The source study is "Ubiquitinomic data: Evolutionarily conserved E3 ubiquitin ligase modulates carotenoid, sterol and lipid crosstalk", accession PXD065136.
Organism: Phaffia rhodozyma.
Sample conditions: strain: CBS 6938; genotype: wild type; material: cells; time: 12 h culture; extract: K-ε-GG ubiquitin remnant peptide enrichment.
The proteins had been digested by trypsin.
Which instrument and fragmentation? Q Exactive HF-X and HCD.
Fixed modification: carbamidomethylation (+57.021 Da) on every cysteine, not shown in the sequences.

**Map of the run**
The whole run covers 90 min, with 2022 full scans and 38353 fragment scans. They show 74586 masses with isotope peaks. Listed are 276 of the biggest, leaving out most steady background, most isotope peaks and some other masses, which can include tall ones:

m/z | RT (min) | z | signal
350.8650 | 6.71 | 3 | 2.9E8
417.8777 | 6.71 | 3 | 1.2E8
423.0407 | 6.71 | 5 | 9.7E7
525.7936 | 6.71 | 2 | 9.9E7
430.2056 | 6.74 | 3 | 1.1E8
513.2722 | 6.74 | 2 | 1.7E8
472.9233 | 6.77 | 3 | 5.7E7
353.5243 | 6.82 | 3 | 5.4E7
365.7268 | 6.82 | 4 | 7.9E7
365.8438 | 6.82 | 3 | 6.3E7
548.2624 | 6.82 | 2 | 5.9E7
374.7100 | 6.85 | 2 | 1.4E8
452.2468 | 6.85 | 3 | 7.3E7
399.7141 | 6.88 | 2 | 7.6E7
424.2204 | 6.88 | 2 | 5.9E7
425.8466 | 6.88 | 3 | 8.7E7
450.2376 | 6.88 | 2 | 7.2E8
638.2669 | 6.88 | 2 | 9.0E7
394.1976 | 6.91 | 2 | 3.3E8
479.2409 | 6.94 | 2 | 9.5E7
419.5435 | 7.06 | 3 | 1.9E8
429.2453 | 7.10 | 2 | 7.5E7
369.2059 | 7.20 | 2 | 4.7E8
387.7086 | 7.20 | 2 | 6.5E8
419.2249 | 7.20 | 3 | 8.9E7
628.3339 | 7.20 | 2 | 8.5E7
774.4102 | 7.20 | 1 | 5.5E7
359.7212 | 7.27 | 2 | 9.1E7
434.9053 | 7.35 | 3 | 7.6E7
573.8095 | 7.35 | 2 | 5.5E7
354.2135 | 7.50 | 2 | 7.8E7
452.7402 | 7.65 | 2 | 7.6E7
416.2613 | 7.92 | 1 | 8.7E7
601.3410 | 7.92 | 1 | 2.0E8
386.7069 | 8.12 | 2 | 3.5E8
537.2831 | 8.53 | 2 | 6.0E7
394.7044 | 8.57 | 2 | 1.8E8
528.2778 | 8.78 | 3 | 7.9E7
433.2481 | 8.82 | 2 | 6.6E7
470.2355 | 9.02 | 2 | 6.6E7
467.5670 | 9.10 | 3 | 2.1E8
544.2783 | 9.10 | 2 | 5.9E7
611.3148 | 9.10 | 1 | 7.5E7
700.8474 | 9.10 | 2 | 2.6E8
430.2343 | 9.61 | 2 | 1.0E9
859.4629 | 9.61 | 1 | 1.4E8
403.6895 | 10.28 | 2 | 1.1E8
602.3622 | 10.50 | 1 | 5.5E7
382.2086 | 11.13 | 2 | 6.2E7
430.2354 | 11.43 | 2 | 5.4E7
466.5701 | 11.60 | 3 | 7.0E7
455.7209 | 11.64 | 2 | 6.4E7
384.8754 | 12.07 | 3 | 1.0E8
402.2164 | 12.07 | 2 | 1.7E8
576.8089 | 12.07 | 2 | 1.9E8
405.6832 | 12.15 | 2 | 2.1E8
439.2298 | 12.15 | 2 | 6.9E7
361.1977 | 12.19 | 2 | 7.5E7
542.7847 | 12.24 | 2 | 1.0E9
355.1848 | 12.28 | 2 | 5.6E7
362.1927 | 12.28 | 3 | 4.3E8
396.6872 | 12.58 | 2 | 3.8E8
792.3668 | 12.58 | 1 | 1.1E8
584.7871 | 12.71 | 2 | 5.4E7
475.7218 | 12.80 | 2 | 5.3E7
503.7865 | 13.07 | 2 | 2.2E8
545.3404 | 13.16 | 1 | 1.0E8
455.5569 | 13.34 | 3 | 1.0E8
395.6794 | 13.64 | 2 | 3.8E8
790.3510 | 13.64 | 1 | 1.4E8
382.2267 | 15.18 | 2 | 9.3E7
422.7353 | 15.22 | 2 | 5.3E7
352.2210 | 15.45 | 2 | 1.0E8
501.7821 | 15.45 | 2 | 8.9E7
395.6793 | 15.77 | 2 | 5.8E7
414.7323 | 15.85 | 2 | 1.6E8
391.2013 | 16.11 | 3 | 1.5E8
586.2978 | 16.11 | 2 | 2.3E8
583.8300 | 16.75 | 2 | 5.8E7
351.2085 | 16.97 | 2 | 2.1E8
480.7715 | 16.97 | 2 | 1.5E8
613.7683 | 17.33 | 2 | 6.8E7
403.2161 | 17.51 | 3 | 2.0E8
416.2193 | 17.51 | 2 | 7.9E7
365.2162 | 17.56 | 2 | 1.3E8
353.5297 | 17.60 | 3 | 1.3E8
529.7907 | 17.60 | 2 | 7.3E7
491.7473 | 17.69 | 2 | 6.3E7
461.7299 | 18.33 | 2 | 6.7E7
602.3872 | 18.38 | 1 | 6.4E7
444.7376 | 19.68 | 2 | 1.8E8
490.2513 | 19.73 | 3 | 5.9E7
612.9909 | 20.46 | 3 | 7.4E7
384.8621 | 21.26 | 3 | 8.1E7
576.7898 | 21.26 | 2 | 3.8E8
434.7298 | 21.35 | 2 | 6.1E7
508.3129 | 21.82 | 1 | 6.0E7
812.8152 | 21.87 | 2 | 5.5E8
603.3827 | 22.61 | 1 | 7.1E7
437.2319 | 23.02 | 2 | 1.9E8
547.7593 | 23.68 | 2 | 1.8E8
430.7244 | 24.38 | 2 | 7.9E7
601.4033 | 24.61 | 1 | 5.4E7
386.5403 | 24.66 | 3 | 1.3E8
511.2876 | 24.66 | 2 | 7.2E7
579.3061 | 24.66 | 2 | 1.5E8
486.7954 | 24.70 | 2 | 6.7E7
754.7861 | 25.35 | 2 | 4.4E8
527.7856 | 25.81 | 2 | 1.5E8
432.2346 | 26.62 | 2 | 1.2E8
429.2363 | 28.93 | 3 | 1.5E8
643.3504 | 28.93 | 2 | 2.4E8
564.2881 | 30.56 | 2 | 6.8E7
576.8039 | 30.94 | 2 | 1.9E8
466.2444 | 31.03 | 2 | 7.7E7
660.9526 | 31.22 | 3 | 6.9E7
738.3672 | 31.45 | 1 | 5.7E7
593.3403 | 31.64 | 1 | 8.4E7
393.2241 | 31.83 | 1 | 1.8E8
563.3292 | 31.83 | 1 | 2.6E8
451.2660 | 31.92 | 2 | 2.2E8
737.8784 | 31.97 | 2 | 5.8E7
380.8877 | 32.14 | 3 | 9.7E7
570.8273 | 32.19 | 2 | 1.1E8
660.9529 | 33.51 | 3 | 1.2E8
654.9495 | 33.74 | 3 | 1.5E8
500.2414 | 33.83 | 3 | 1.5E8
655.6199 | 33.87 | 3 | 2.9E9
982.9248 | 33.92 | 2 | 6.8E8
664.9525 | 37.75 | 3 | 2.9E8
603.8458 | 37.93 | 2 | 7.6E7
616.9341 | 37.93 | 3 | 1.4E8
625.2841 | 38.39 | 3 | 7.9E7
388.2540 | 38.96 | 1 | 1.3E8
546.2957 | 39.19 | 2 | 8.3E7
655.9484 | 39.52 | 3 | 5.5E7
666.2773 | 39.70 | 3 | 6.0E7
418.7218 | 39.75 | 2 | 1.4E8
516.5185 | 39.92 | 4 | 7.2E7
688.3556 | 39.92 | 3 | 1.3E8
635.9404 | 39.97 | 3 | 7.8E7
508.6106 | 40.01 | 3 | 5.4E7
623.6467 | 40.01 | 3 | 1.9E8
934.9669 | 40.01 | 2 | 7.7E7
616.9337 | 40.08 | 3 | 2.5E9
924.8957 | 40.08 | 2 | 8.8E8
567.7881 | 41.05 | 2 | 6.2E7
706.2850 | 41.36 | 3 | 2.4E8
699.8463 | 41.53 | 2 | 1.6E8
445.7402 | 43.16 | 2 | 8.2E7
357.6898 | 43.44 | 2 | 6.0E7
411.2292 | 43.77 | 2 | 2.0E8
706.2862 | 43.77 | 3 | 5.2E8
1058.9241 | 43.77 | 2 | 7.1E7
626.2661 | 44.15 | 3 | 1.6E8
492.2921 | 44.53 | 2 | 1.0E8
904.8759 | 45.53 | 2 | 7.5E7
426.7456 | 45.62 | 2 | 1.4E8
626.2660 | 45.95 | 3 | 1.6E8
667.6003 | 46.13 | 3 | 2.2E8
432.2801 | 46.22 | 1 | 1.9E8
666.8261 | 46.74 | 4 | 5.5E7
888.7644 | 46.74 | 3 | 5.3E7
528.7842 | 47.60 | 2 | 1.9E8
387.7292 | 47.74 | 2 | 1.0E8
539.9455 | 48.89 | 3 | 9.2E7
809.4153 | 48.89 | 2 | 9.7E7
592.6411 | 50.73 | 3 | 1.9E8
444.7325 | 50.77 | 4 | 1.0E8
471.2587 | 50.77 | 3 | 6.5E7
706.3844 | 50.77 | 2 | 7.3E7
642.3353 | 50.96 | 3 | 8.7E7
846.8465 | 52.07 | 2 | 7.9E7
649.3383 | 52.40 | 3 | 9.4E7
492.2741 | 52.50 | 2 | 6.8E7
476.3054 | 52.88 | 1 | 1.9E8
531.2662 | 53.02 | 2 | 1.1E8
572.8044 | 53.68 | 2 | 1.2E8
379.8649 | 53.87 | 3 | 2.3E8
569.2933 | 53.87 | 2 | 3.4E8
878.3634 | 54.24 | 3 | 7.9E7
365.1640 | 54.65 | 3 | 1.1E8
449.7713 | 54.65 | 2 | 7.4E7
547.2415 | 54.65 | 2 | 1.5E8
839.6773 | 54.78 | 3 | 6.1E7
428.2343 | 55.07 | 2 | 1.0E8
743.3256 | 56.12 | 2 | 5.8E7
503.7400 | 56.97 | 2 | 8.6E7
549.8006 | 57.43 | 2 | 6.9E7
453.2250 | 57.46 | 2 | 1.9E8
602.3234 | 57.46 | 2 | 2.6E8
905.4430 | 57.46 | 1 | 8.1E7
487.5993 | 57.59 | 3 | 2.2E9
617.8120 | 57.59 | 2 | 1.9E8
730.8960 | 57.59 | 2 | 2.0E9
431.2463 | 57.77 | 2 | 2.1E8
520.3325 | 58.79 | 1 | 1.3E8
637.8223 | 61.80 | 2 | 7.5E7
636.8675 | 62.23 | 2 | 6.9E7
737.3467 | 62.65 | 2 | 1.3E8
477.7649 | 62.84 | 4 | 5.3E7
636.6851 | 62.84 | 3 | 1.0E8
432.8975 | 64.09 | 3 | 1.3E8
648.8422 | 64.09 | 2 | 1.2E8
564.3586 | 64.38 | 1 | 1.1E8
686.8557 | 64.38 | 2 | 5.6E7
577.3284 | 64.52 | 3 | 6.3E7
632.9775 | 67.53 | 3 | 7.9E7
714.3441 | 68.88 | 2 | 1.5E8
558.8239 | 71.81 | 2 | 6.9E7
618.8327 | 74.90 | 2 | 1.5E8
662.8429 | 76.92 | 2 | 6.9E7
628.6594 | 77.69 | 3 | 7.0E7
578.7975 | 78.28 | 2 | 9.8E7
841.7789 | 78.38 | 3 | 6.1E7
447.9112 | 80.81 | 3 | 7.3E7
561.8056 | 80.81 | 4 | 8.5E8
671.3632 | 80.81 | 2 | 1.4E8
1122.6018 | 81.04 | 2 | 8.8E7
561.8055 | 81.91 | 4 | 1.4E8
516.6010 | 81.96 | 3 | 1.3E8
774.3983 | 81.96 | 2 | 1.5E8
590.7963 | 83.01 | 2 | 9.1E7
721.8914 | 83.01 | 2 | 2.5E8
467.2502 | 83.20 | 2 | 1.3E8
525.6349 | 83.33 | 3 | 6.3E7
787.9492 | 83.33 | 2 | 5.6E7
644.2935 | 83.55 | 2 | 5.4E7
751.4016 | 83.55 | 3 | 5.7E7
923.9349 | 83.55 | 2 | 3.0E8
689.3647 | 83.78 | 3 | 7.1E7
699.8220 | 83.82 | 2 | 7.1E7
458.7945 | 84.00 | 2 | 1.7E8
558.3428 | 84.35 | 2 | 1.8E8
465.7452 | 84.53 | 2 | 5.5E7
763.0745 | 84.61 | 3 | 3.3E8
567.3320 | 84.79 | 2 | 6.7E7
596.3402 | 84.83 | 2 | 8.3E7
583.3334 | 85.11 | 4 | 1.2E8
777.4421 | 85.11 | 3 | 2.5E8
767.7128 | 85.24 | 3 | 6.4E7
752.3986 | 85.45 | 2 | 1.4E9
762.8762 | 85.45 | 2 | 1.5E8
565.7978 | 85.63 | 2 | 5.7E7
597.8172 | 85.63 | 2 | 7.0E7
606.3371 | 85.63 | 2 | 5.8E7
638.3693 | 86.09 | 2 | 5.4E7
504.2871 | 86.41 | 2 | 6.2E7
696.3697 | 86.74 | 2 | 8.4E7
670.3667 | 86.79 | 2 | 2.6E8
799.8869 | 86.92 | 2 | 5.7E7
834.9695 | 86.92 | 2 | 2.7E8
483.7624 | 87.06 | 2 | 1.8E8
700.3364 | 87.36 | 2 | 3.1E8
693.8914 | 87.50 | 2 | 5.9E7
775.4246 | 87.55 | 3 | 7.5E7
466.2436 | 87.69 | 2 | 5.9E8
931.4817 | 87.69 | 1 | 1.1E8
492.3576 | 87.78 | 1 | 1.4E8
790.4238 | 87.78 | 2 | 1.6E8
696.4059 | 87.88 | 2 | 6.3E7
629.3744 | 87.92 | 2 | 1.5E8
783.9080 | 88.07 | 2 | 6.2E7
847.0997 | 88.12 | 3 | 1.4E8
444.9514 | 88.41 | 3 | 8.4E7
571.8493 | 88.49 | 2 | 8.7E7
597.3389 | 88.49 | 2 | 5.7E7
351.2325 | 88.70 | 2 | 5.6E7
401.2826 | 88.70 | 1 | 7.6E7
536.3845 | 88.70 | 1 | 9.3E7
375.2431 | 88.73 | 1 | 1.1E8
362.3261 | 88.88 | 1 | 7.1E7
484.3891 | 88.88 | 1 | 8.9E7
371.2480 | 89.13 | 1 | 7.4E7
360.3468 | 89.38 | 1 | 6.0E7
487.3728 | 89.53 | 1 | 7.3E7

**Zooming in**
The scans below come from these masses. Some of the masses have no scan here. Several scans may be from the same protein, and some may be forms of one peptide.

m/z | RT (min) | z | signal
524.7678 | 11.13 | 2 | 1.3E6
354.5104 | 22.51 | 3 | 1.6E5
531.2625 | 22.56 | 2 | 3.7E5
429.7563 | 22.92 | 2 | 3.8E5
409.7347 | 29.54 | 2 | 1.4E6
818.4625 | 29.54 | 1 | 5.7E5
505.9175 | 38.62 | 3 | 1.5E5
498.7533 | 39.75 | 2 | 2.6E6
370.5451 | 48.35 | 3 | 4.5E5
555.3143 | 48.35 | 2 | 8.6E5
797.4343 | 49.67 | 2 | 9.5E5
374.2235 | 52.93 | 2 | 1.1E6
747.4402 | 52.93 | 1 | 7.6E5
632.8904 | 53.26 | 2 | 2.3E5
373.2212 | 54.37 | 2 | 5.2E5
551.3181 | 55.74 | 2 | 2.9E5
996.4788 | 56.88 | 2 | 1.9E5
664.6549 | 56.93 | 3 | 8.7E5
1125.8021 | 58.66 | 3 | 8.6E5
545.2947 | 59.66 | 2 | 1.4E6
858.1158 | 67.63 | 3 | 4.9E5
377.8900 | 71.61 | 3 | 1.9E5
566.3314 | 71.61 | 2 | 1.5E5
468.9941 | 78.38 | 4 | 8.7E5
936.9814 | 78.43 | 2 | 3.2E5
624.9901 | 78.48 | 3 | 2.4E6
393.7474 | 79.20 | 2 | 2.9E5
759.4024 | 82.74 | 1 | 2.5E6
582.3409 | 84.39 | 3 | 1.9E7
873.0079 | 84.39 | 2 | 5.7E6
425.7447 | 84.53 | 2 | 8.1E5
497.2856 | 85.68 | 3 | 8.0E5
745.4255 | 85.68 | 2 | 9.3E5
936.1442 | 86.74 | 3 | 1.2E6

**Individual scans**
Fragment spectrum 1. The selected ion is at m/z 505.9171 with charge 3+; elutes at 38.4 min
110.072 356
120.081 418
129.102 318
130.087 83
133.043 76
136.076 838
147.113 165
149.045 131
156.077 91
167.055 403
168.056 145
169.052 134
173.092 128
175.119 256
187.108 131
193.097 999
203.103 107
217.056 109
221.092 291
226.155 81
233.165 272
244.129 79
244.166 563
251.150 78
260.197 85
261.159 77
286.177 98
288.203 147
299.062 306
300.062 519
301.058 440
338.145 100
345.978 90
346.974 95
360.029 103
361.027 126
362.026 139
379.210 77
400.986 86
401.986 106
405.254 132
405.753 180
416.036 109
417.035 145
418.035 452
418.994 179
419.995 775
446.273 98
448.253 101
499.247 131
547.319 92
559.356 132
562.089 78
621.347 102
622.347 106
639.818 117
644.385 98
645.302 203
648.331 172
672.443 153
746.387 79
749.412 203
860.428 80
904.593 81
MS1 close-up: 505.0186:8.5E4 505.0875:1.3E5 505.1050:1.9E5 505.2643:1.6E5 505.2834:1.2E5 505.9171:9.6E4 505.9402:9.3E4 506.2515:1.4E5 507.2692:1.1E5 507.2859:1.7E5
Fragment annotation:
y1	147.113
y2	244.166
y7	746.387
y8	860.428
y9^2	499.247
y12^2	648.331
b2	221.092
y1-18	129.102
y1-17	130.087
y2-18	226.155
y12-17^2	639.818
a2	193.097
int. ATA	244.129
immonium H	110.072
immonium C(cam)	133.043
immonium Y	136.076
Best match: GYALNHNATACVPK (confidence 0.90)

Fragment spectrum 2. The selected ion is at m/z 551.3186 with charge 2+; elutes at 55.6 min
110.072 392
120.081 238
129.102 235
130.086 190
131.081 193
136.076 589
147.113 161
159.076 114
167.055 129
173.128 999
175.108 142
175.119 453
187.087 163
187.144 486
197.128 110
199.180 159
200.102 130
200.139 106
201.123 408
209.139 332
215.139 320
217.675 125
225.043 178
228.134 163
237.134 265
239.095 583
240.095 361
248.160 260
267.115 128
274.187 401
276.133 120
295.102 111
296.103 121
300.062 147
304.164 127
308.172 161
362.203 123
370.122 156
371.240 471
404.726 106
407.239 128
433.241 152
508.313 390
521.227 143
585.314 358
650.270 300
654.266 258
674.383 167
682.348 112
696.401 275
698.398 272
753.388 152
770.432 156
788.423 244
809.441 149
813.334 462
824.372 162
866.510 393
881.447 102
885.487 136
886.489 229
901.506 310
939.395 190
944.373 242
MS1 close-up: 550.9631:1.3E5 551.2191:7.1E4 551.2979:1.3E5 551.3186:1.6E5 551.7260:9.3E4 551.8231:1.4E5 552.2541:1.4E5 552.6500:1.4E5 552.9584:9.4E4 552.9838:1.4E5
Fragment annotation:
y1	147.113
y4	362.203
y5	433.241
y7	674.383
y8	788.423
y9	901.506
b2	201.123
y1-18	129.102
y1-17	130.086
a2	173.128
Best match: SILNLQAGASK (confidence 0.85)

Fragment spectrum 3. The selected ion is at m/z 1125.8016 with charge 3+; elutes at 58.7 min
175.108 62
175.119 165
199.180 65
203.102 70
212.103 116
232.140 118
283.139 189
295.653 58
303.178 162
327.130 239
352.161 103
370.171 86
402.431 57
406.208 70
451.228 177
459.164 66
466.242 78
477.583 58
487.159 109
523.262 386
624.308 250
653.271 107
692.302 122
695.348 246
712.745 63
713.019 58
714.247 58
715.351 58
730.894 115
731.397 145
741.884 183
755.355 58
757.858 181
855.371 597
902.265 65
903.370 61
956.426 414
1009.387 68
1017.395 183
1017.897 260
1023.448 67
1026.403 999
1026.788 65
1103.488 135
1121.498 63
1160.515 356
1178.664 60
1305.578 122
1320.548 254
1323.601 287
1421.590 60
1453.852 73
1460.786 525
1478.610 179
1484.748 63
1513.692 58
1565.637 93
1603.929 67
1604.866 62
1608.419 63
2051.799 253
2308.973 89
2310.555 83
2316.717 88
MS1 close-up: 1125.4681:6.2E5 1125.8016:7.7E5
Fragment annotation:
y1	175.119
y2	303.178
y3	466.242
y4	523.262
y5	624.308
y6	695.348
y8	956.426
y9	1103.488
y10	1160.515
y11	1320.548
y12	1421.590
y13	1478.610
y14	1565.637
y18	2051.799
y18^2	1026.403
b2	203.102
b5	692.302
b6	855.371
b8	1023.448
b11	1323.601
y18-18^2	1017.395
y18-17^2	1017.897
b11-18	1305.578
a2	175.108
int. PN	212.103
int. PAN	283.139
int. PND	327.130
int. PANS	370.171
int. K[GG]Y	406.208
int. PNDC	487.159
int. SCK[GG]Y	653.271
Best match: TTSCK[GG]YPANSVPNDCSGTCGFTCATGYQR picked at isotope +1 (confidence 0.99)

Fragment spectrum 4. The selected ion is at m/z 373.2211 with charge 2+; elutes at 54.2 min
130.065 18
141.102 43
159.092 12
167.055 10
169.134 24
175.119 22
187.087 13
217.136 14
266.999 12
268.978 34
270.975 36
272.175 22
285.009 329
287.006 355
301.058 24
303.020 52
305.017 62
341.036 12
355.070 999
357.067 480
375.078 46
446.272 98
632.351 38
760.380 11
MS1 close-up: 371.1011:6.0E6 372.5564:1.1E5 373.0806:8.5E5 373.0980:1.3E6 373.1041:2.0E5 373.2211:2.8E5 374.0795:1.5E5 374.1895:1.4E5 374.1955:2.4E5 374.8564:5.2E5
Fragment annotation: none made
Best match: unknown

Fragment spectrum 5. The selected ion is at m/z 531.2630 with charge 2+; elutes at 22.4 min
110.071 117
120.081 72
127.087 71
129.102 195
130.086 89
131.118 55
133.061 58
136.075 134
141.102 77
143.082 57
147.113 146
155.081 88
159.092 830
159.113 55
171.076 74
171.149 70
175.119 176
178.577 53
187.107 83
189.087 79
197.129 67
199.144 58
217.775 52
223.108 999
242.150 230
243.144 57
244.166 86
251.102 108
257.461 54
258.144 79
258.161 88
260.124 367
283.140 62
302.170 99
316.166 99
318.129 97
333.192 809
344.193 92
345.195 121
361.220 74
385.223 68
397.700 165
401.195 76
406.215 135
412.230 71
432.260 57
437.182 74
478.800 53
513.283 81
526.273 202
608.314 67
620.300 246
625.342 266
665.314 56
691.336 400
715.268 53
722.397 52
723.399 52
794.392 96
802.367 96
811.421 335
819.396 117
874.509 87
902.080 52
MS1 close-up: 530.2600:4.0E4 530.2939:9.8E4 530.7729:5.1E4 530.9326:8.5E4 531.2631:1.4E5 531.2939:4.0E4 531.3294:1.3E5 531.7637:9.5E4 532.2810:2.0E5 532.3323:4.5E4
Fragment annotation:
y1	147.113
y3	412.230
y4	526.273
y5	625.342
y6	811.421
y6^2	406.215
b2	251.102
b3	437.182
y1-18	129.102
y1-17	130.086
y2-17	258.144
y5-17	608.314
y6-17	794.392
y6-17^2	397.700
a2	223.108
immonium H	110.071
immonium Y	136.075
immonium W	159.092
Best match: SYWVNHQK (confidence 0.99)

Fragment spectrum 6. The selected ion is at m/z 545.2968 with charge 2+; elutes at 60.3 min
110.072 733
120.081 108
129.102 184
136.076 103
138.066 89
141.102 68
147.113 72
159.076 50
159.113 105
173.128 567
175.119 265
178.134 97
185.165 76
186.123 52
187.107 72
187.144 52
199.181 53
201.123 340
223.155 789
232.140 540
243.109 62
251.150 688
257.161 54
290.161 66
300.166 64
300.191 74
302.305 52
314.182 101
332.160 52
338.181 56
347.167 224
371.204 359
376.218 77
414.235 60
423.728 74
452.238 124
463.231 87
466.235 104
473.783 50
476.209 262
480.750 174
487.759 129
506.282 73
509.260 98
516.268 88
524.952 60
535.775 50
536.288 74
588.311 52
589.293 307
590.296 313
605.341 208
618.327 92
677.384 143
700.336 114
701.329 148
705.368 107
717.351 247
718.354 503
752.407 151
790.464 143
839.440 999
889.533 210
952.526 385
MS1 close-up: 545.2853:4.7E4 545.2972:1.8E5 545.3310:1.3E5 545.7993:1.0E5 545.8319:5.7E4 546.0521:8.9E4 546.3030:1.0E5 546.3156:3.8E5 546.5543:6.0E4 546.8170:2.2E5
Fragment annotation:
y1	175.119
y5	605.341
y6	752.407
y7	839.440
y8	952.526
b2	251.150
b3	338.181
y2-17	257.161
y5-17	588.311
a2	223.155
precursor-18^2	536.288
int. SFP	332.160
immonium H	110.072
immonium F	120.081
immonium Y	136.076
Best match: HLSFPAYVR (confidence 0.99)
Likely also present: TVVLTSLTAGK/2 at m/z 545.33, with y1 147.113, b2 201.123, b3 300.191, y4 376.218, y7 677.384, y8 790.464, y9 889.533

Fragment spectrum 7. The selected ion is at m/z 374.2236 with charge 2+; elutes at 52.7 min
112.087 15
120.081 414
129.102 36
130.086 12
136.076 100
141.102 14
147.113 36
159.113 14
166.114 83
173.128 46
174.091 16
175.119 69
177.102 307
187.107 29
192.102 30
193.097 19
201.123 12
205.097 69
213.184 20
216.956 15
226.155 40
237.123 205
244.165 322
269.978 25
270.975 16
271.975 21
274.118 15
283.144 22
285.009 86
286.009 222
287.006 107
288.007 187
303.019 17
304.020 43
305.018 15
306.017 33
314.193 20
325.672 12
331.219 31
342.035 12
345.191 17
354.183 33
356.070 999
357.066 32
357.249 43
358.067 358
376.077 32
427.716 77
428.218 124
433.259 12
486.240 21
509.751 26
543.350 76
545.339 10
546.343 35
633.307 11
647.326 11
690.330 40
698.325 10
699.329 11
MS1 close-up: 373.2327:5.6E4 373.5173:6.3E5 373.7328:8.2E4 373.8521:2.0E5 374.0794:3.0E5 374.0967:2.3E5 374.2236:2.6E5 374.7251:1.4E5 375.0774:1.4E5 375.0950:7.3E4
Fragment annotation:
y1	147.113
y2	244.165
y3	357.249
y5	543.350
b2	205.097
y1-18	129.102
y1-17	130.086
y2-18	226.155
b3-18	274.118
a2	177.102
immonium F	120.081
Best match: GFSVIPK (confidence 0.98)

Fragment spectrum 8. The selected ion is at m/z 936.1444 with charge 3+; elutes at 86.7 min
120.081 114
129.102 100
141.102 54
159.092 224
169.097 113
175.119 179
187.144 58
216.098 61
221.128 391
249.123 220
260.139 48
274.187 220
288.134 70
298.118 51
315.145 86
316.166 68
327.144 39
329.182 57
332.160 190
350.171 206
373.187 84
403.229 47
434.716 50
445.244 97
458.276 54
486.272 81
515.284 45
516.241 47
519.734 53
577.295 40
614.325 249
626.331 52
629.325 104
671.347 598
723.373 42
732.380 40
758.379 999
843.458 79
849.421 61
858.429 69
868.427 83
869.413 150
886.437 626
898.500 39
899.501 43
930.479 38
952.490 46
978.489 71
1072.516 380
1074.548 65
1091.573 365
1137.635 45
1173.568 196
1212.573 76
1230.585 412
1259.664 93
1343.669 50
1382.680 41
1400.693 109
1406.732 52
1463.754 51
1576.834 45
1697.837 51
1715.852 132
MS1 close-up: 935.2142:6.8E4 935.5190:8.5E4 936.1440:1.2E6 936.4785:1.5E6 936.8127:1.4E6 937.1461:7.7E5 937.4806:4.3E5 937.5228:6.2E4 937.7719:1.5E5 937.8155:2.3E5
Fragment annotation:
y1	175.119
y2	274.187
y3	403.229
y5	614.325
y6	671.347
y7	758.379
y8	886.437
y9	1072.516
y10	1173.568
y11	1230.585
y12	1343.669
y13	1400.693
y16	1715.852
y16^2	858.429
b2	249.123
b3	350.171
b5	577.295
b9	978.489
b10	1091.573
b12	1259.664
b13	1406.732
b14	1463.754
b14^2	732.380
b15	1576.834
y8-18	868.427
y8-17	869.413
y8-18^2	434.716
y11-18	1212.573
y13-18	1382.680
y16-18	1697.837
y16-18^2	849.421
b3-18	332.160
b4-18	445.244
b10-17	1074.548
b14-18^2	723.373
b18-17^2	952.490
a2	221.128
int. PA-28	141.102
int. PA	169.097
int. NT	216.098
int. TW-28	260.139
int. TW	288.134
int. WQ	315.145
int. PAF	316.166
int. TLN	329.182
int. PAFG	373.187
int. PAFGL	486.272
immonium F	120.081
immonium W	159.092
Best match: TFTLNTGDKIPAFGLGTWQSGPNEVR (confidence 0.99)

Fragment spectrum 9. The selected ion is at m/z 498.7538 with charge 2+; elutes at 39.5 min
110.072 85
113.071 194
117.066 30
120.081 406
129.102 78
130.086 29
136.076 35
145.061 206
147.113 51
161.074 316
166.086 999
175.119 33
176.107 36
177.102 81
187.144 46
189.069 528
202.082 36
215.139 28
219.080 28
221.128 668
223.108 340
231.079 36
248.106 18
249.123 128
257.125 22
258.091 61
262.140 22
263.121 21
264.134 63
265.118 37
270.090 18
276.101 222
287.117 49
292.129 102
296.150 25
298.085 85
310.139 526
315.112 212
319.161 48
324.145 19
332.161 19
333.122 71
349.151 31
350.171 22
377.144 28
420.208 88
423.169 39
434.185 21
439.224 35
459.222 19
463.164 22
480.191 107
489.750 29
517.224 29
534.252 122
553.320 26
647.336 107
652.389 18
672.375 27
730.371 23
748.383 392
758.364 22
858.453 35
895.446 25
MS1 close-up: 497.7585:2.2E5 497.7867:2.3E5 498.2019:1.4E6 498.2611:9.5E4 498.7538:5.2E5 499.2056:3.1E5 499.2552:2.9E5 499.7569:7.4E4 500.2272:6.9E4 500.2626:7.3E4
Fragment annotation:
y1	147.113
y2	262.140
y3	319.161
y4	420.208
y5	534.252
y6	647.336
y7	748.383
y8	895.446
b2	249.123
b3	350.171
y1-18	129.102
y1-17	130.086
y5-17	517.224
y7-18	730.371
y8-18^2	439.224
b3-18	332.161
a2	221.128
precursor-18^2	489.750
immonium F	120.081
Best match: TFTLNTGDK (confidence 0.99)

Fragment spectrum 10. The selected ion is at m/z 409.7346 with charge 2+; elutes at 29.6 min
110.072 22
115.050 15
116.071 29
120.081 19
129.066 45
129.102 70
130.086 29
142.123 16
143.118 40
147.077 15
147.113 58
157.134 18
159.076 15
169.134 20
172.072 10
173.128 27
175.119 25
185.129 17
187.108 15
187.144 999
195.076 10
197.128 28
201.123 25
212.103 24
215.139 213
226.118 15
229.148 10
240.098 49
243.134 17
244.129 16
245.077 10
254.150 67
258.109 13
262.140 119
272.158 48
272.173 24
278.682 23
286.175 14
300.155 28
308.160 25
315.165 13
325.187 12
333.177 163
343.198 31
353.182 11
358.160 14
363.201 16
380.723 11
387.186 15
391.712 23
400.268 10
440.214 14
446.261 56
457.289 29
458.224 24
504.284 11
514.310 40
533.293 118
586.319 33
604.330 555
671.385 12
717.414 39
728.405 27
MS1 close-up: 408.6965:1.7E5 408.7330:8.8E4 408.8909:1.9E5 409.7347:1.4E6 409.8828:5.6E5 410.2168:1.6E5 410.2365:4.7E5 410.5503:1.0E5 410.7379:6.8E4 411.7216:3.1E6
Fragment annotation:
y1	147.113
y2	262.140
y3	333.177
y4	446.261
y5	533.293
y6	604.330
y7	717.414
b2	215.139
b3	286.175
y1-18	129.102
y1-17	130.086
y2-18	244.129
y3-18	315.165
y6-18	586.319
b2-18	197.128
a2	187.144
int. LA-28	157.134
int. AS	159.076
int. SI-28	173.128
int. LA	185.129
int. SI	201.123
int. LAS-18	254.150
int. LAS	272.158
int. IAD	300.155
int. ASIA	343.198
int. SIAD	387.186
Best match: TLASIADK (confidence 0.99)

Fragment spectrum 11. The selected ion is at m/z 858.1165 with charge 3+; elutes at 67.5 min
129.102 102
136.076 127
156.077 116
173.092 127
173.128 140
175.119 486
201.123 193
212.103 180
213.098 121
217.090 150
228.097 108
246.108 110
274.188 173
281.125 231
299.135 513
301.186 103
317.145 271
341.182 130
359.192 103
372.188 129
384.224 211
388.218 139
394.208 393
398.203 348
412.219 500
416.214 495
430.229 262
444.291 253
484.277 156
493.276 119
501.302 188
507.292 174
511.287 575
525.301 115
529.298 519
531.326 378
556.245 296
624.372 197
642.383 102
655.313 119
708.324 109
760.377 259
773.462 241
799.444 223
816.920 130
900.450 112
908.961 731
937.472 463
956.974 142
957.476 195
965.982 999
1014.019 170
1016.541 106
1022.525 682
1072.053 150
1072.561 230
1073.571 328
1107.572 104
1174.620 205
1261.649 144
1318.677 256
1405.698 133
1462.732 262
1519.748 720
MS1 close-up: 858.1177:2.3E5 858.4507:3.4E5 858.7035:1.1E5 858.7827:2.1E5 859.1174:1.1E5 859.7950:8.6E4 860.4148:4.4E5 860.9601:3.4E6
Fragment annotation:
y1	175.119
y2	274.188
y4	444.291
y5	531.326
y6	773.462
y8	1016.541
y9	1073.571
y10	1174.620
y11	1261.649
y12	1318.677
y13	1405.698
y14	1462.732
y15	1519.748
y15^2	760.377
y16^2	816.920
y18^2	908.961
y19^2	937.472
y20^2	965.982
y21^2	1022.525
y22^2	1072.053
y23^2	1107.572
b2	201.123
b4	359.192
b5	430.229
b6	529.298
b7	642.383
y18-17^2	900.450
y20-18^2	956.974
y20-17^2	957.476
y21-17^2	1014.019
b4-18	341.182
b5-18	412.219
b6-18	511.287
b7-18	624.372
a2	173.128
a6	501.302
int. TA	173.092
int. GGP	212.103
int. SGT-18	228.097
int. SGT	246.108
int. GGPS	299.135
int. SGTA	317.145
int. EK[GG]	372.188
y22^2+i	1072.561
Best match: LSGTAVLGGPSLGGSGSTGNEK[GG]SGLVR (confidence 0.99)

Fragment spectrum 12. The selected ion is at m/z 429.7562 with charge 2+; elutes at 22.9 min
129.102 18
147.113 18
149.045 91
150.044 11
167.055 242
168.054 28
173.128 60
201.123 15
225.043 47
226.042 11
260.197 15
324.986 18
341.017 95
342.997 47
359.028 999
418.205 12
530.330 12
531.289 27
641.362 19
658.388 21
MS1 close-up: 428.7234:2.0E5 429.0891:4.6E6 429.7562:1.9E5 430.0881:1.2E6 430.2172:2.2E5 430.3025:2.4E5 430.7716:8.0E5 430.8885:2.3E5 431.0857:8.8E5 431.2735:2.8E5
Fragment annotation:
y1	147.113
y6	530.330
y7	658.388
b2	201.123
y1-18	129.102
y7-17	641.362
a2	173.128
Best match: TVQGGLGVK (confidence 0.90)

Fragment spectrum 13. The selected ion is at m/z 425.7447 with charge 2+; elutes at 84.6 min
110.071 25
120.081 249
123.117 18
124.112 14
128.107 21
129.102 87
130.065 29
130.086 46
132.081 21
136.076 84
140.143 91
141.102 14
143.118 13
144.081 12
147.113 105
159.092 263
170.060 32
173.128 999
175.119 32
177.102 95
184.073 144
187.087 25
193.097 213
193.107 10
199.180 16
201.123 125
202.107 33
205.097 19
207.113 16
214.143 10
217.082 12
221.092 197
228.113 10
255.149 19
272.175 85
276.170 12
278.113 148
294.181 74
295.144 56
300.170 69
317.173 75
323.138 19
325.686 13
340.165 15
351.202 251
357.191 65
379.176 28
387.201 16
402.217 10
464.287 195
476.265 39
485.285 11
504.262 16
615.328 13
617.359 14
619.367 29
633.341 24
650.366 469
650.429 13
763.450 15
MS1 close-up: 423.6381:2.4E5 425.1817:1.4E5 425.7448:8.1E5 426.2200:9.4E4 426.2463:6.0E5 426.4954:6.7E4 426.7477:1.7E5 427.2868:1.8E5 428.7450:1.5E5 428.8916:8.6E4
Fragment annotation:
y1	147.113
y2	294.181
y3	351.202
y4	464.287
y5	650.366
y5^2	325.686
y6	763.450
b2	201.123
b3	387.201
y1-18	129.102
y1-17	130.086
y2-18	276.170
y5-17	633.341
y5-17^2	317.173
a2	173.128
int. GF-28	177.102
int. GF	205.097
int. LW-28	272.175
int. LW	300.170
int. WLG	357.191
int. WLGF	504.262
immonium F	120.081
immonium W	159.092
Best match: SLWLGFK (confidence 0.99)

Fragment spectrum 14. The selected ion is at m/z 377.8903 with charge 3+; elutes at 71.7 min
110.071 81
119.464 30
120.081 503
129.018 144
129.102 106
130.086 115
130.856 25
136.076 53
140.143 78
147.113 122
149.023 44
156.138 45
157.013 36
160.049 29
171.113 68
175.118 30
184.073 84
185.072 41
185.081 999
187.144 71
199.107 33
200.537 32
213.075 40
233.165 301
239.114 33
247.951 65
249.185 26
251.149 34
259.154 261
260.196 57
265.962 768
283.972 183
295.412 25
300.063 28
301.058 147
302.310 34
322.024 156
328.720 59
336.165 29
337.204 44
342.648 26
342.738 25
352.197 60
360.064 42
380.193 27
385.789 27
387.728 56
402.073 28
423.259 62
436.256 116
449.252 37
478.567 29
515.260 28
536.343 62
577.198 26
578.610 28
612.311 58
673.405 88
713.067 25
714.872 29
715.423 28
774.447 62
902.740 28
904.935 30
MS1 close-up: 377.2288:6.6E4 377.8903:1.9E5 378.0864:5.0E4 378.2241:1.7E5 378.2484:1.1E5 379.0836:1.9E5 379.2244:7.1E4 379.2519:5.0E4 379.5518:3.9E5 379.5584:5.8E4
Fragment annotation:
y1	147.113
y2	260.196
y3	423.259
y4	536.343
y5	673.405
y5^2	337.204
y6	774.447
y6^2	387.728
y7^2	436.256
y1-18	129.102
y1-17	130.086
a2	233.165
int. PTH	336.165
int. THL	352.197
int. PTHL	449.252
int. THLY	515.260
int. PTHLY	612.311
immonium H	110.071
immonium F	120.081
immonium Y	136.076
Best match: LFPTHLYLK (confidence 0.99)

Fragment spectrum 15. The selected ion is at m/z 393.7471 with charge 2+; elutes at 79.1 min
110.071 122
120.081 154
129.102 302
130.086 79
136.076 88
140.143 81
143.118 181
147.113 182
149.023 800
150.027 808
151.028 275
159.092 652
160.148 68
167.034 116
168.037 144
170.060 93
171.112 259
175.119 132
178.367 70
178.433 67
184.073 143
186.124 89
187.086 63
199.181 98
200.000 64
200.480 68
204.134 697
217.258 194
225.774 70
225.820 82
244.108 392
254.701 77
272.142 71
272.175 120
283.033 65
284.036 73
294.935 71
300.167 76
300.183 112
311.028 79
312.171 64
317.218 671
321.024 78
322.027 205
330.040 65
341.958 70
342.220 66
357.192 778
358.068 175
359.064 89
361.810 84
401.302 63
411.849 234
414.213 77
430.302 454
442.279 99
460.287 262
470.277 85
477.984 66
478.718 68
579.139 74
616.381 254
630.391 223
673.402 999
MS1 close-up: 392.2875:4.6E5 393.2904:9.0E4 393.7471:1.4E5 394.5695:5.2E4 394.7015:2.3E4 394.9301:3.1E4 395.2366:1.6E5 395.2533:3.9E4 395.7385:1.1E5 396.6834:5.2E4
Fragment annotation:
y1	147.113
y2	204.134
y3	317.218
y4	430.302
y5	616.381
y6	673.402
b2	171.112
b3	357.192
b4	470.277
y1-18	129.102
y1-17	130.086
y2-18	186.124
y5-17^2	300.183
a2	143.118
a4	442.279
int. GW	244.108
immonium W	159.092
Best match: LGWLIGK (confidence 0.99)

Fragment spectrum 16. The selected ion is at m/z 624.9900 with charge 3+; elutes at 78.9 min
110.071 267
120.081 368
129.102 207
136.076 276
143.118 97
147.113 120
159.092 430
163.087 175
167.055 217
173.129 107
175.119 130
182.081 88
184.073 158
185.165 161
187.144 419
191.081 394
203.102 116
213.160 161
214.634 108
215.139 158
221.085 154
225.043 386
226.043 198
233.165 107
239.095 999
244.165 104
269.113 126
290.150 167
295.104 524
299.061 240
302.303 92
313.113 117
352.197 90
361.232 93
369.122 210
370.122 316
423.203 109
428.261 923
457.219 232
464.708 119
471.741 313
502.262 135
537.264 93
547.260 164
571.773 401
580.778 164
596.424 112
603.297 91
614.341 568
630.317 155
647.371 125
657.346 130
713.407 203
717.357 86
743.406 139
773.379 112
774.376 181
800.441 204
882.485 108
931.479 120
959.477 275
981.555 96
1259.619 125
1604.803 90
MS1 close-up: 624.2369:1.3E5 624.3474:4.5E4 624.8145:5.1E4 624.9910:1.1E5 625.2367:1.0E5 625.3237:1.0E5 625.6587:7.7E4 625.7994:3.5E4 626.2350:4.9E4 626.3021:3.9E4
Fragment annotation:
y1	175.119
y4	428.261
y4^2	214.634
y5	614.341
y6	713.407
y7	800.441
y8	931.479
b2	215.139
b3	352.197
b9^2	471.741
b10^2	537.264
b11^2	580.778
b12	1259.619
b12^2	630.317
y13-17^2	717.357
b11-18^2	571.773
a2	187.144
immonium H	110.071
immonium W	159.092
Best match: TLHAHLGPDMSVWPVGR (confidence 0.99)

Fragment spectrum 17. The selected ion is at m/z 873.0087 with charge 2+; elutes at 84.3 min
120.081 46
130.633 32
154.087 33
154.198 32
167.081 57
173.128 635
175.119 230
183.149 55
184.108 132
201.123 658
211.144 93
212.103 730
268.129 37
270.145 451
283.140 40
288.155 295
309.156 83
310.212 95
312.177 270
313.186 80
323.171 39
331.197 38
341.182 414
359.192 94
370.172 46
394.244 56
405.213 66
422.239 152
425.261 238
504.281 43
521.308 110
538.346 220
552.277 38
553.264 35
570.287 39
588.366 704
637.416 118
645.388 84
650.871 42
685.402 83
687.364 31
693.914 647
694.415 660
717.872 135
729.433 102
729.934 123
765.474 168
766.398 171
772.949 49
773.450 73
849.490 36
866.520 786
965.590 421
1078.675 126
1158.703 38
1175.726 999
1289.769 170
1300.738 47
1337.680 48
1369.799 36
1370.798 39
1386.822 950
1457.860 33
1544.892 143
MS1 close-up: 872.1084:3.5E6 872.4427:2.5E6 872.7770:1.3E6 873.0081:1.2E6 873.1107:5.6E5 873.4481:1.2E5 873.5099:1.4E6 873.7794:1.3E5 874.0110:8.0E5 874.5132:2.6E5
Fragment annotation:
y1	175.119
y2	312.177
y3	425.261
y4	538.346
y5	637.416
y6	765.474
y7	866.520
y8	965.590
y9	1078.675
y10	1175.726
y10^2	588.366
y11	1289.769
y11^2	645.388
y12	1386.822
y12^2	693.914
y13	1457.860
y13^2	729.433
y14	1544.892
y14^2	772.949
b2	201.123
b3	288.155
b4	359.192
b6	570.287
y7-17	849.490
y10-17	1158.703
y12-17	1369.799
y12-17^2	685.402
b3-18	270.145
b4-18	341.182
b6-18	552.277
b6-17	553.264
a2	173.128
a4	331.197
int. PL-28	183.149
int. PN-28	184.108
int. PL	211.144
int. PN	212.103
int. APN	283.140
int. PNP	309.156
int. PLV	310.212
int. SAPN	370.172
int. PNPL	422.239
int. PNPLV	521.308
y12^2+i	694.415
y13^2+i	729.934
y14^2+i	773.450
y12-17+i	1370.798
Best match: TVSAPNPLVTQVLLHR (confidence 0.99)

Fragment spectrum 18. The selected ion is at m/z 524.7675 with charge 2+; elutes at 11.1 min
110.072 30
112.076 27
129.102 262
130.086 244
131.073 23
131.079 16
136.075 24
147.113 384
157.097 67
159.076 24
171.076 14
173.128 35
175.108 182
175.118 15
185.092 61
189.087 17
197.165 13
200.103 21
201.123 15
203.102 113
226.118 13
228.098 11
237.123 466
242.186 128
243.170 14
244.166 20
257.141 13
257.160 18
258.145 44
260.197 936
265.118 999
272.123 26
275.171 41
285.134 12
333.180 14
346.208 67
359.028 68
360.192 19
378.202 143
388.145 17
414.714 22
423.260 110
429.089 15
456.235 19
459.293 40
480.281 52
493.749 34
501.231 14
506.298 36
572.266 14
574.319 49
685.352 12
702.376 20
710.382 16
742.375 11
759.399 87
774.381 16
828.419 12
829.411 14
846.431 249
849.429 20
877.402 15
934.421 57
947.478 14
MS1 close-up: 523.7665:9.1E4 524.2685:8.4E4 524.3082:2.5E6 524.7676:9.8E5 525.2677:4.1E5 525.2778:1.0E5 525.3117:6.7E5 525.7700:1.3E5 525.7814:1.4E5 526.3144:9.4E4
Fragment annotation:
y1	147.113
y2	275.171
y3	346.208
y4	459.293
y5	574.319
y6	702.376
y7	759.399
y8	846.431
y9	947.478
b2	203.102
y1-18	129.102
y1-17	130.086
y2-18	257.160
y2-17	258.145
y6-17	685.352
y7-17	742.375
y8-18	828.419
y8-17	829.411
y8-18^2	414.714
b2-18	185.092
b3-18	272.123
a2	175.108
int. SGQD	388.145
Best match: TTSGQDLAQK (confidence 0.99)

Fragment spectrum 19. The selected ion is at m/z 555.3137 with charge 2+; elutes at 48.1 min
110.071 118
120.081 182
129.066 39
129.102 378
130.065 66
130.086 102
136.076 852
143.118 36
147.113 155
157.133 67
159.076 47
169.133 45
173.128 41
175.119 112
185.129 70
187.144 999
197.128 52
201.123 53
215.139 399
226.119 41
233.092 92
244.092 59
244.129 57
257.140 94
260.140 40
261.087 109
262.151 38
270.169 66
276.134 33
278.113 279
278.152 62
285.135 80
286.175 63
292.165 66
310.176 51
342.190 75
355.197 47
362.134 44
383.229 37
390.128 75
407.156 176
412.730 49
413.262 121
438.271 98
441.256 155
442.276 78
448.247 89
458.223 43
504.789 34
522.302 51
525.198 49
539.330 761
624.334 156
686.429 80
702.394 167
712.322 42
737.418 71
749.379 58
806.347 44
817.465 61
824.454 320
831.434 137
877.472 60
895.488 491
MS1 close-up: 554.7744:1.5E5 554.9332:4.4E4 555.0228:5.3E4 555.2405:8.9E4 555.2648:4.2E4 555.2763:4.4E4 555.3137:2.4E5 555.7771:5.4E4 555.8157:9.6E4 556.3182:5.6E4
Relative to scan 10, the neutral mass is about 291.16 Da heavier. Recurring here: that scan's b2, b3 and y1. Moved by the same mass: scan 10's y3 to 624.334 (y5 here), y4 to 737.418 (y6 here), y5 to 824.454 (y7 here), y6 to 895.488 (y8 here).
Fragment annotation:
y1	147.113
y2	310.176
y3	438.271
y5	624.334
y6	737.418
y7	824.454
y7^2	412.730
y8	895.488
y8^2	448.247
y9^2	504.789
b2	215.139
b3	286.175
y1-18	129.102
y1-17	130.086
y2-18	292.165
y8-18	877.472
b2-18	197.128
b4-18	355.197
a2	187.144
int. LA-28	157.133
int. AS	159.076
int. SI-28	173.128
int. LA	185.129
int. SI	201.123
int. DK	244.129
immonium Y	136.076
Best match: TLASIADKYK (confidence 0.99)

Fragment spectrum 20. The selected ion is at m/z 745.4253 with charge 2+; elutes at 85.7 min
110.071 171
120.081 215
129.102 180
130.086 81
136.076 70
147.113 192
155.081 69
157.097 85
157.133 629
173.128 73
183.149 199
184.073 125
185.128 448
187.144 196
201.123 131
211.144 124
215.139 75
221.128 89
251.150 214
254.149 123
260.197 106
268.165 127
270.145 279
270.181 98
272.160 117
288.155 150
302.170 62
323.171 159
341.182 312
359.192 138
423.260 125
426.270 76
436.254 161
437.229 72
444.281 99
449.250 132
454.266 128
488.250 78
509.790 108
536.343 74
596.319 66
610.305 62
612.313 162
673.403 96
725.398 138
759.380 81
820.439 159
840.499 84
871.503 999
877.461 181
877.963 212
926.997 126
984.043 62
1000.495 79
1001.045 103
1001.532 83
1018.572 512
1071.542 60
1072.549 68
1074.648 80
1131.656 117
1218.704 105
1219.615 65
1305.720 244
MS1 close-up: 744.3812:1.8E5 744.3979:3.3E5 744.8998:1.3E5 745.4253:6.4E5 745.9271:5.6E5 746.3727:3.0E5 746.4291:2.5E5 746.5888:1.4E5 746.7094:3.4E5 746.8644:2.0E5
Against scan 14, the neutral mass is about 358.19 Da heavier. Recurring here: scan 14's y1, y2, y3, y4, y5 and y7^2.
Fragment annotation:
y1	147.113
y2	260.197
y3	423.260
y4	536.343
y5	673.403
y7	871.503
y7^2	436.254
y8	1018.572
y8^2	509.790
y9	1131.656
y11	1305.720
b2	185.128
b3	272.160
b4	359.192
y1-18	129.102
y1-17	130.086
b3-18	254.149
b4-18	341.182
b5-18	454.266
a2	157.133
int. LS-28	173.128
int. LS	201.123
int. HL	251.150
int. LSS-18	270.145
int. LSS	288.155
int. PTHL	449.250
int. PTHLY	612.313
int. PTHLYL	725.398
immonium H	110.071
immonium F	120.081
immonium Y	136.076
Best match: ALSSLFPTHLYLK (confidence 0.99)

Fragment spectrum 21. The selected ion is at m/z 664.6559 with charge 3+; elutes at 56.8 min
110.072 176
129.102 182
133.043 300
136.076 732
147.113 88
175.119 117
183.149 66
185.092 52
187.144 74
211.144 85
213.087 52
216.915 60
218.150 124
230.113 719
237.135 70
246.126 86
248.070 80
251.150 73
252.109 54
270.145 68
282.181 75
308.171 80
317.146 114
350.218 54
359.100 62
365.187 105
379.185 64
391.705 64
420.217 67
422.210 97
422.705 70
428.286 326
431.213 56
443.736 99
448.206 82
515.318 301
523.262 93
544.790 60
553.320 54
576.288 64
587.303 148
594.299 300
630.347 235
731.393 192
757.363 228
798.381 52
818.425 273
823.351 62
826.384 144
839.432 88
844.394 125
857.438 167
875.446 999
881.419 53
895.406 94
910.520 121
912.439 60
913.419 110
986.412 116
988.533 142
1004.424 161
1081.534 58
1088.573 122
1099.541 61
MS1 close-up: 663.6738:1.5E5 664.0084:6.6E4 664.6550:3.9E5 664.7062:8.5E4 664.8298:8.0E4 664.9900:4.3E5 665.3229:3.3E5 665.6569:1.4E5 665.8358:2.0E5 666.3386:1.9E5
Fragment annotation:
y1	147.113
y2	218.150
y4	428.286
y5	515.318
y6	630.347
y7	731.393
y8	818.425
y9	875.446
y10	988.533
b3	308.171
b4	422.210
b5	523.262
b6	594.299
b7	757.363
b7^2	379.185
b8	844.394
b8^2	422.705
b9	1004.424
y1-18	129.102
y9-18	857.438
b6-18	576.288
b8-18	826.384
b9-18	986.412
int. PL-28	183.149
int. SP	185.092
int. PL	211.144
int. SC	248.070
int. IH	251.150
int. HN	252.109
int. PLA	282.181
immonium H	110.072
immonium C(cam)	133.043
immonium Y	136.076
Best match: GIHNTAYSCLGSTDSPLAK (confidence 0.99)

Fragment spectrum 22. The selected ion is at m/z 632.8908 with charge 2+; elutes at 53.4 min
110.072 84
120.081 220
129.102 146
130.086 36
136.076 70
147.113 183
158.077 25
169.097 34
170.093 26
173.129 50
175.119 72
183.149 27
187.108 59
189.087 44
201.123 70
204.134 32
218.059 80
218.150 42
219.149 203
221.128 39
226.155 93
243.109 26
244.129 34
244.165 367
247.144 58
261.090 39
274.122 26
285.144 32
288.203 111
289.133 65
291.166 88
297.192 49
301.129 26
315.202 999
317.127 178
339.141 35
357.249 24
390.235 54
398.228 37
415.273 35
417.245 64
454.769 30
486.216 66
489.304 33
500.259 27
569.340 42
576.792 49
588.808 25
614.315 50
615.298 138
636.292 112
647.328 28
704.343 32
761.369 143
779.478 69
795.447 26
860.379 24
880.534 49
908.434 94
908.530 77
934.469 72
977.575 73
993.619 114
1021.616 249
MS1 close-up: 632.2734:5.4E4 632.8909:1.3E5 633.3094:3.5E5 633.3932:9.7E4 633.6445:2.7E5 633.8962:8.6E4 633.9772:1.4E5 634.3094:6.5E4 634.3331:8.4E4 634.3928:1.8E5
Fragment annotation:
y1	147.113
y2	244.165
y3	357.249
b2	201.123
b7	795.447
b7^2	398.228
b8	908.530
b8^2	454.769
b9	1021.616
y1-18	129.102
y1-17	130.086
y2-18	226.155
a2	173.129
a8	880.534
a9	993.619
Best match: SLVNRPQLLPK (confidence 0.75)

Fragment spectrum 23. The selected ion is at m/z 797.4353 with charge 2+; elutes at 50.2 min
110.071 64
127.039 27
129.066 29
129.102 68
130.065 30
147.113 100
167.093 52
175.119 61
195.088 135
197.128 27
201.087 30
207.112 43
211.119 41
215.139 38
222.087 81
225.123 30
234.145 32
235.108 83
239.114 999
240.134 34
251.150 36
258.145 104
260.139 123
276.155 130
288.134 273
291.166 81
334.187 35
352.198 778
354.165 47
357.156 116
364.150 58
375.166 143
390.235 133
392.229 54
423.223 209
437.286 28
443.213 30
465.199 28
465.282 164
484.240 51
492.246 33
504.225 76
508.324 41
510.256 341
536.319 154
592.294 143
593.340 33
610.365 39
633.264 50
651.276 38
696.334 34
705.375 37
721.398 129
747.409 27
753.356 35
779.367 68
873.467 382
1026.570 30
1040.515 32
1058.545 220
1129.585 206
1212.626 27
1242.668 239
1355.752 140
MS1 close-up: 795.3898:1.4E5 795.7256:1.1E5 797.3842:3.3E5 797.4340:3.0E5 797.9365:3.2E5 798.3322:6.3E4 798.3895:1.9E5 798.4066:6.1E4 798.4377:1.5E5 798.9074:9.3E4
Fragment annotation:
y1	147.113
y2	234.145
y3	291.166
y4	390.235
y6	592.294
y7	705.375
y9	873.467
y11	1058.545
y12	1129.585
y13	1242.668
y14	1355.752
b2	239.114
b3	352.198
b4	465.282
b5	536.319
b6	593.340
b7	721.398
y1-18	129.102
b3-18	334.187
a2	211.119
a4	437.286
a5	508.324
int. AG	129.066
int. HI	251.150
int. PAISD	484.240
immonium H	110.071
Best match: THILAGQPAISDVGSK (confidence 0.99)

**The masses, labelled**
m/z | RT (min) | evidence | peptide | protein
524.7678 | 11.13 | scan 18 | TTSGQDLAQK | Nuclear protein localization protein 4 (A0A0F7SKX8)
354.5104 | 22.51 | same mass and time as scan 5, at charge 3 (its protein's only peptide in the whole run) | SYWVNHQK | Nucleic acid-binding, OB-fold (A0A0F7SMU2) (rests on one peptide)
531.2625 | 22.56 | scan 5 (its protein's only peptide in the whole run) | SYWVNHQK | Nucleic acid-binding, OB-fold (A0A0F7SMU2) (rests on one peptide)
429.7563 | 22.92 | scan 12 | TVQGGLGVK | ZIP-like zinc transporter proteins (A0A0F7SGK1)
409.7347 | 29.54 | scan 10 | TLASIADK | Alcohol dehydrogenase (A0A0F7SMH3)
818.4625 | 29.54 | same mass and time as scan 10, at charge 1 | TLASIADK | Alcohol dehydrogenase (A0A0F7SMH3)
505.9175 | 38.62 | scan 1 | GYALNHNATACVPK | Protein CPL1-like domain-containing protein (A0A0F7SS57)
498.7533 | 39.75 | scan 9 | TFTLNTGDK | Alcohol dehydrogenase (A0A0F7SMH3)
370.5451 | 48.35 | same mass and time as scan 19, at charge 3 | TLASIADKYK | Alcohol dehydrogenase (A0A0F7SMH3)
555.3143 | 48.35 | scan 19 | TLASIADKYK | Alcohol dehydrogenase (A0A0F7SMH3)
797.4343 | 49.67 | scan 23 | THILAGQPAISDVGSK | Large ribosomal subunit protein mL46 (A0A0F7SV87)
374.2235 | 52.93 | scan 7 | GFSVIPK | Alcohol dehydrogenase (A0A0F7SMH3)
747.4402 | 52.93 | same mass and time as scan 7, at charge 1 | GFSVIPK | Alcohol dehydrogenase (A0A0F7SMH3)
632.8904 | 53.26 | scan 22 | SLVNRPQLLPK (uncertain) | Uncharacterized protein (A0A0F7SM15), if the peptide is right
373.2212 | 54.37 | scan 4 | unassigned | -
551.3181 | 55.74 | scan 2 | SILNLQAGASK | Protein CPL1-like domain-containing protein (A0A0F7SS57)
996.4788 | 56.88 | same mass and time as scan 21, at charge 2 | GIHNTAYSCLGSTDSPLAK | Alcohol dehydrogenase (A0A0F7SMH3)
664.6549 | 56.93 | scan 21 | GIHNTAYSCLGSTDSPLAK | Alcohol dehydrogenase (A0A0F7SMH3)
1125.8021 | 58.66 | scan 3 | TTSCK[GG]YPANSVPNDCSGTCGFTCATGYQR picked at isotope +1 | Protein CPL1-like domain-containing protein (A0A0F7SS57)
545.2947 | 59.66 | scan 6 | HLSFPAYVR | Nuclear protein localization protein 4 (A0A0F7SKX8)
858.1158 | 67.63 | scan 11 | LSGTAVLGGPSLGGSGSTGNEK[GG]SGLVR | ZIP-like zinc transporter proteins (A0A0F7SGK1)
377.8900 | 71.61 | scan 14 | LFPTHLYLK | Large ribosomal subunit protein mL46 (A0A0F7SV87)
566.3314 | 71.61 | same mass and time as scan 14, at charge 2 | LFPTHLYLK | Large ribosomal subunit protein mL46 (A0A0F7SV87)
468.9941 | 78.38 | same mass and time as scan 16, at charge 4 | TLHAHLGPDMSVWPVGR | Large ribosomal subunit protein mL46 (A0A0F7SV87)
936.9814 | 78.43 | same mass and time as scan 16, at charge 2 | TLHAHLGPDMSVWPVGR | Large ribosomal subunit protein mL46 (A0A0F7SV87)
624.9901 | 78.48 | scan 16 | TLHAHLGPDMSVWPVGR | Large ribosomal subunit protein mL46 (A0A0F7SV87)
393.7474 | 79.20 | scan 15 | LGWLIGK | Nuclear protein localization protein 4 (A0A0F7SKX8)
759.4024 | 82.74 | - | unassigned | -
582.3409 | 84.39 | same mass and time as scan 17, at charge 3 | TVSAPNPLVTQVLLHR | Large ribosomal subunit protein mL46 (A0A0F7SV87)
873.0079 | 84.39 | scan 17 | TVSAPNPLVTQVLLHR | Large ribosomal subunit protein mL46 (A0A0F7SV87)
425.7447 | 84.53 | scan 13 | SLWLGFK | Uncharacterized protein (A0A0F7SM15)
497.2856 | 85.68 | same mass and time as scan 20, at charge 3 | ALSSLFPTHLYLK | Large ribosomal subunit protein mL46 (A0A0F7SV87)
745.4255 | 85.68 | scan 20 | ALSSLFPTHLYLK | Large ribosomal subunit protein mL46 (A0A0F7SV87)
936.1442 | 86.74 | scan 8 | TFTLNTGDKIPAFGLGTWQSGPNEVR | Alcohol dehydrogenase (A0A0F7SMH3)

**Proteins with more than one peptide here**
- Scans 1, 2 and 3: 3 peptides of Protein CPL1-like domain-containing protein (A0A0F7SS57, Phaffia rhodozyma). These scans cover residues 54-64, 95-123 and 223-236 of its 255 residues.
- Scans 6, 15 and 18: 3 peptides of Nuclear protein localization protein 4 (A0A0F7SKX8, Phaffia rhodozyma). These scans cover residues 22-31, 190-198 and 287-293 of its 1813 residues.
- Scans 7, 8, 9, 10, 19 and 21: 6 peptides of Alcohol dehydrogenase (A0A0F7SMH3, Phaffia rhodozyma). These scans cover residues 10-35, 197-215, 218-227 and 242-248 of its 298 residues.
- Scans 11 and 12: 2 peptides of ZIP-like zinc transporter proteins (A0A0F7SGK1, Phaffia rhodozyma). These scans cover residues 94-102 and 381-407 of its 599 residues.
- Scans 14, 16, 17, 20 and 23: 5 peptides of Large ribosomal subunit protein mL46 (A0A0F7SV87, Phaffia rhodozyma). These scans cover residues 19-34, 59-71, 177-193 and 215-230 of its 270 residues.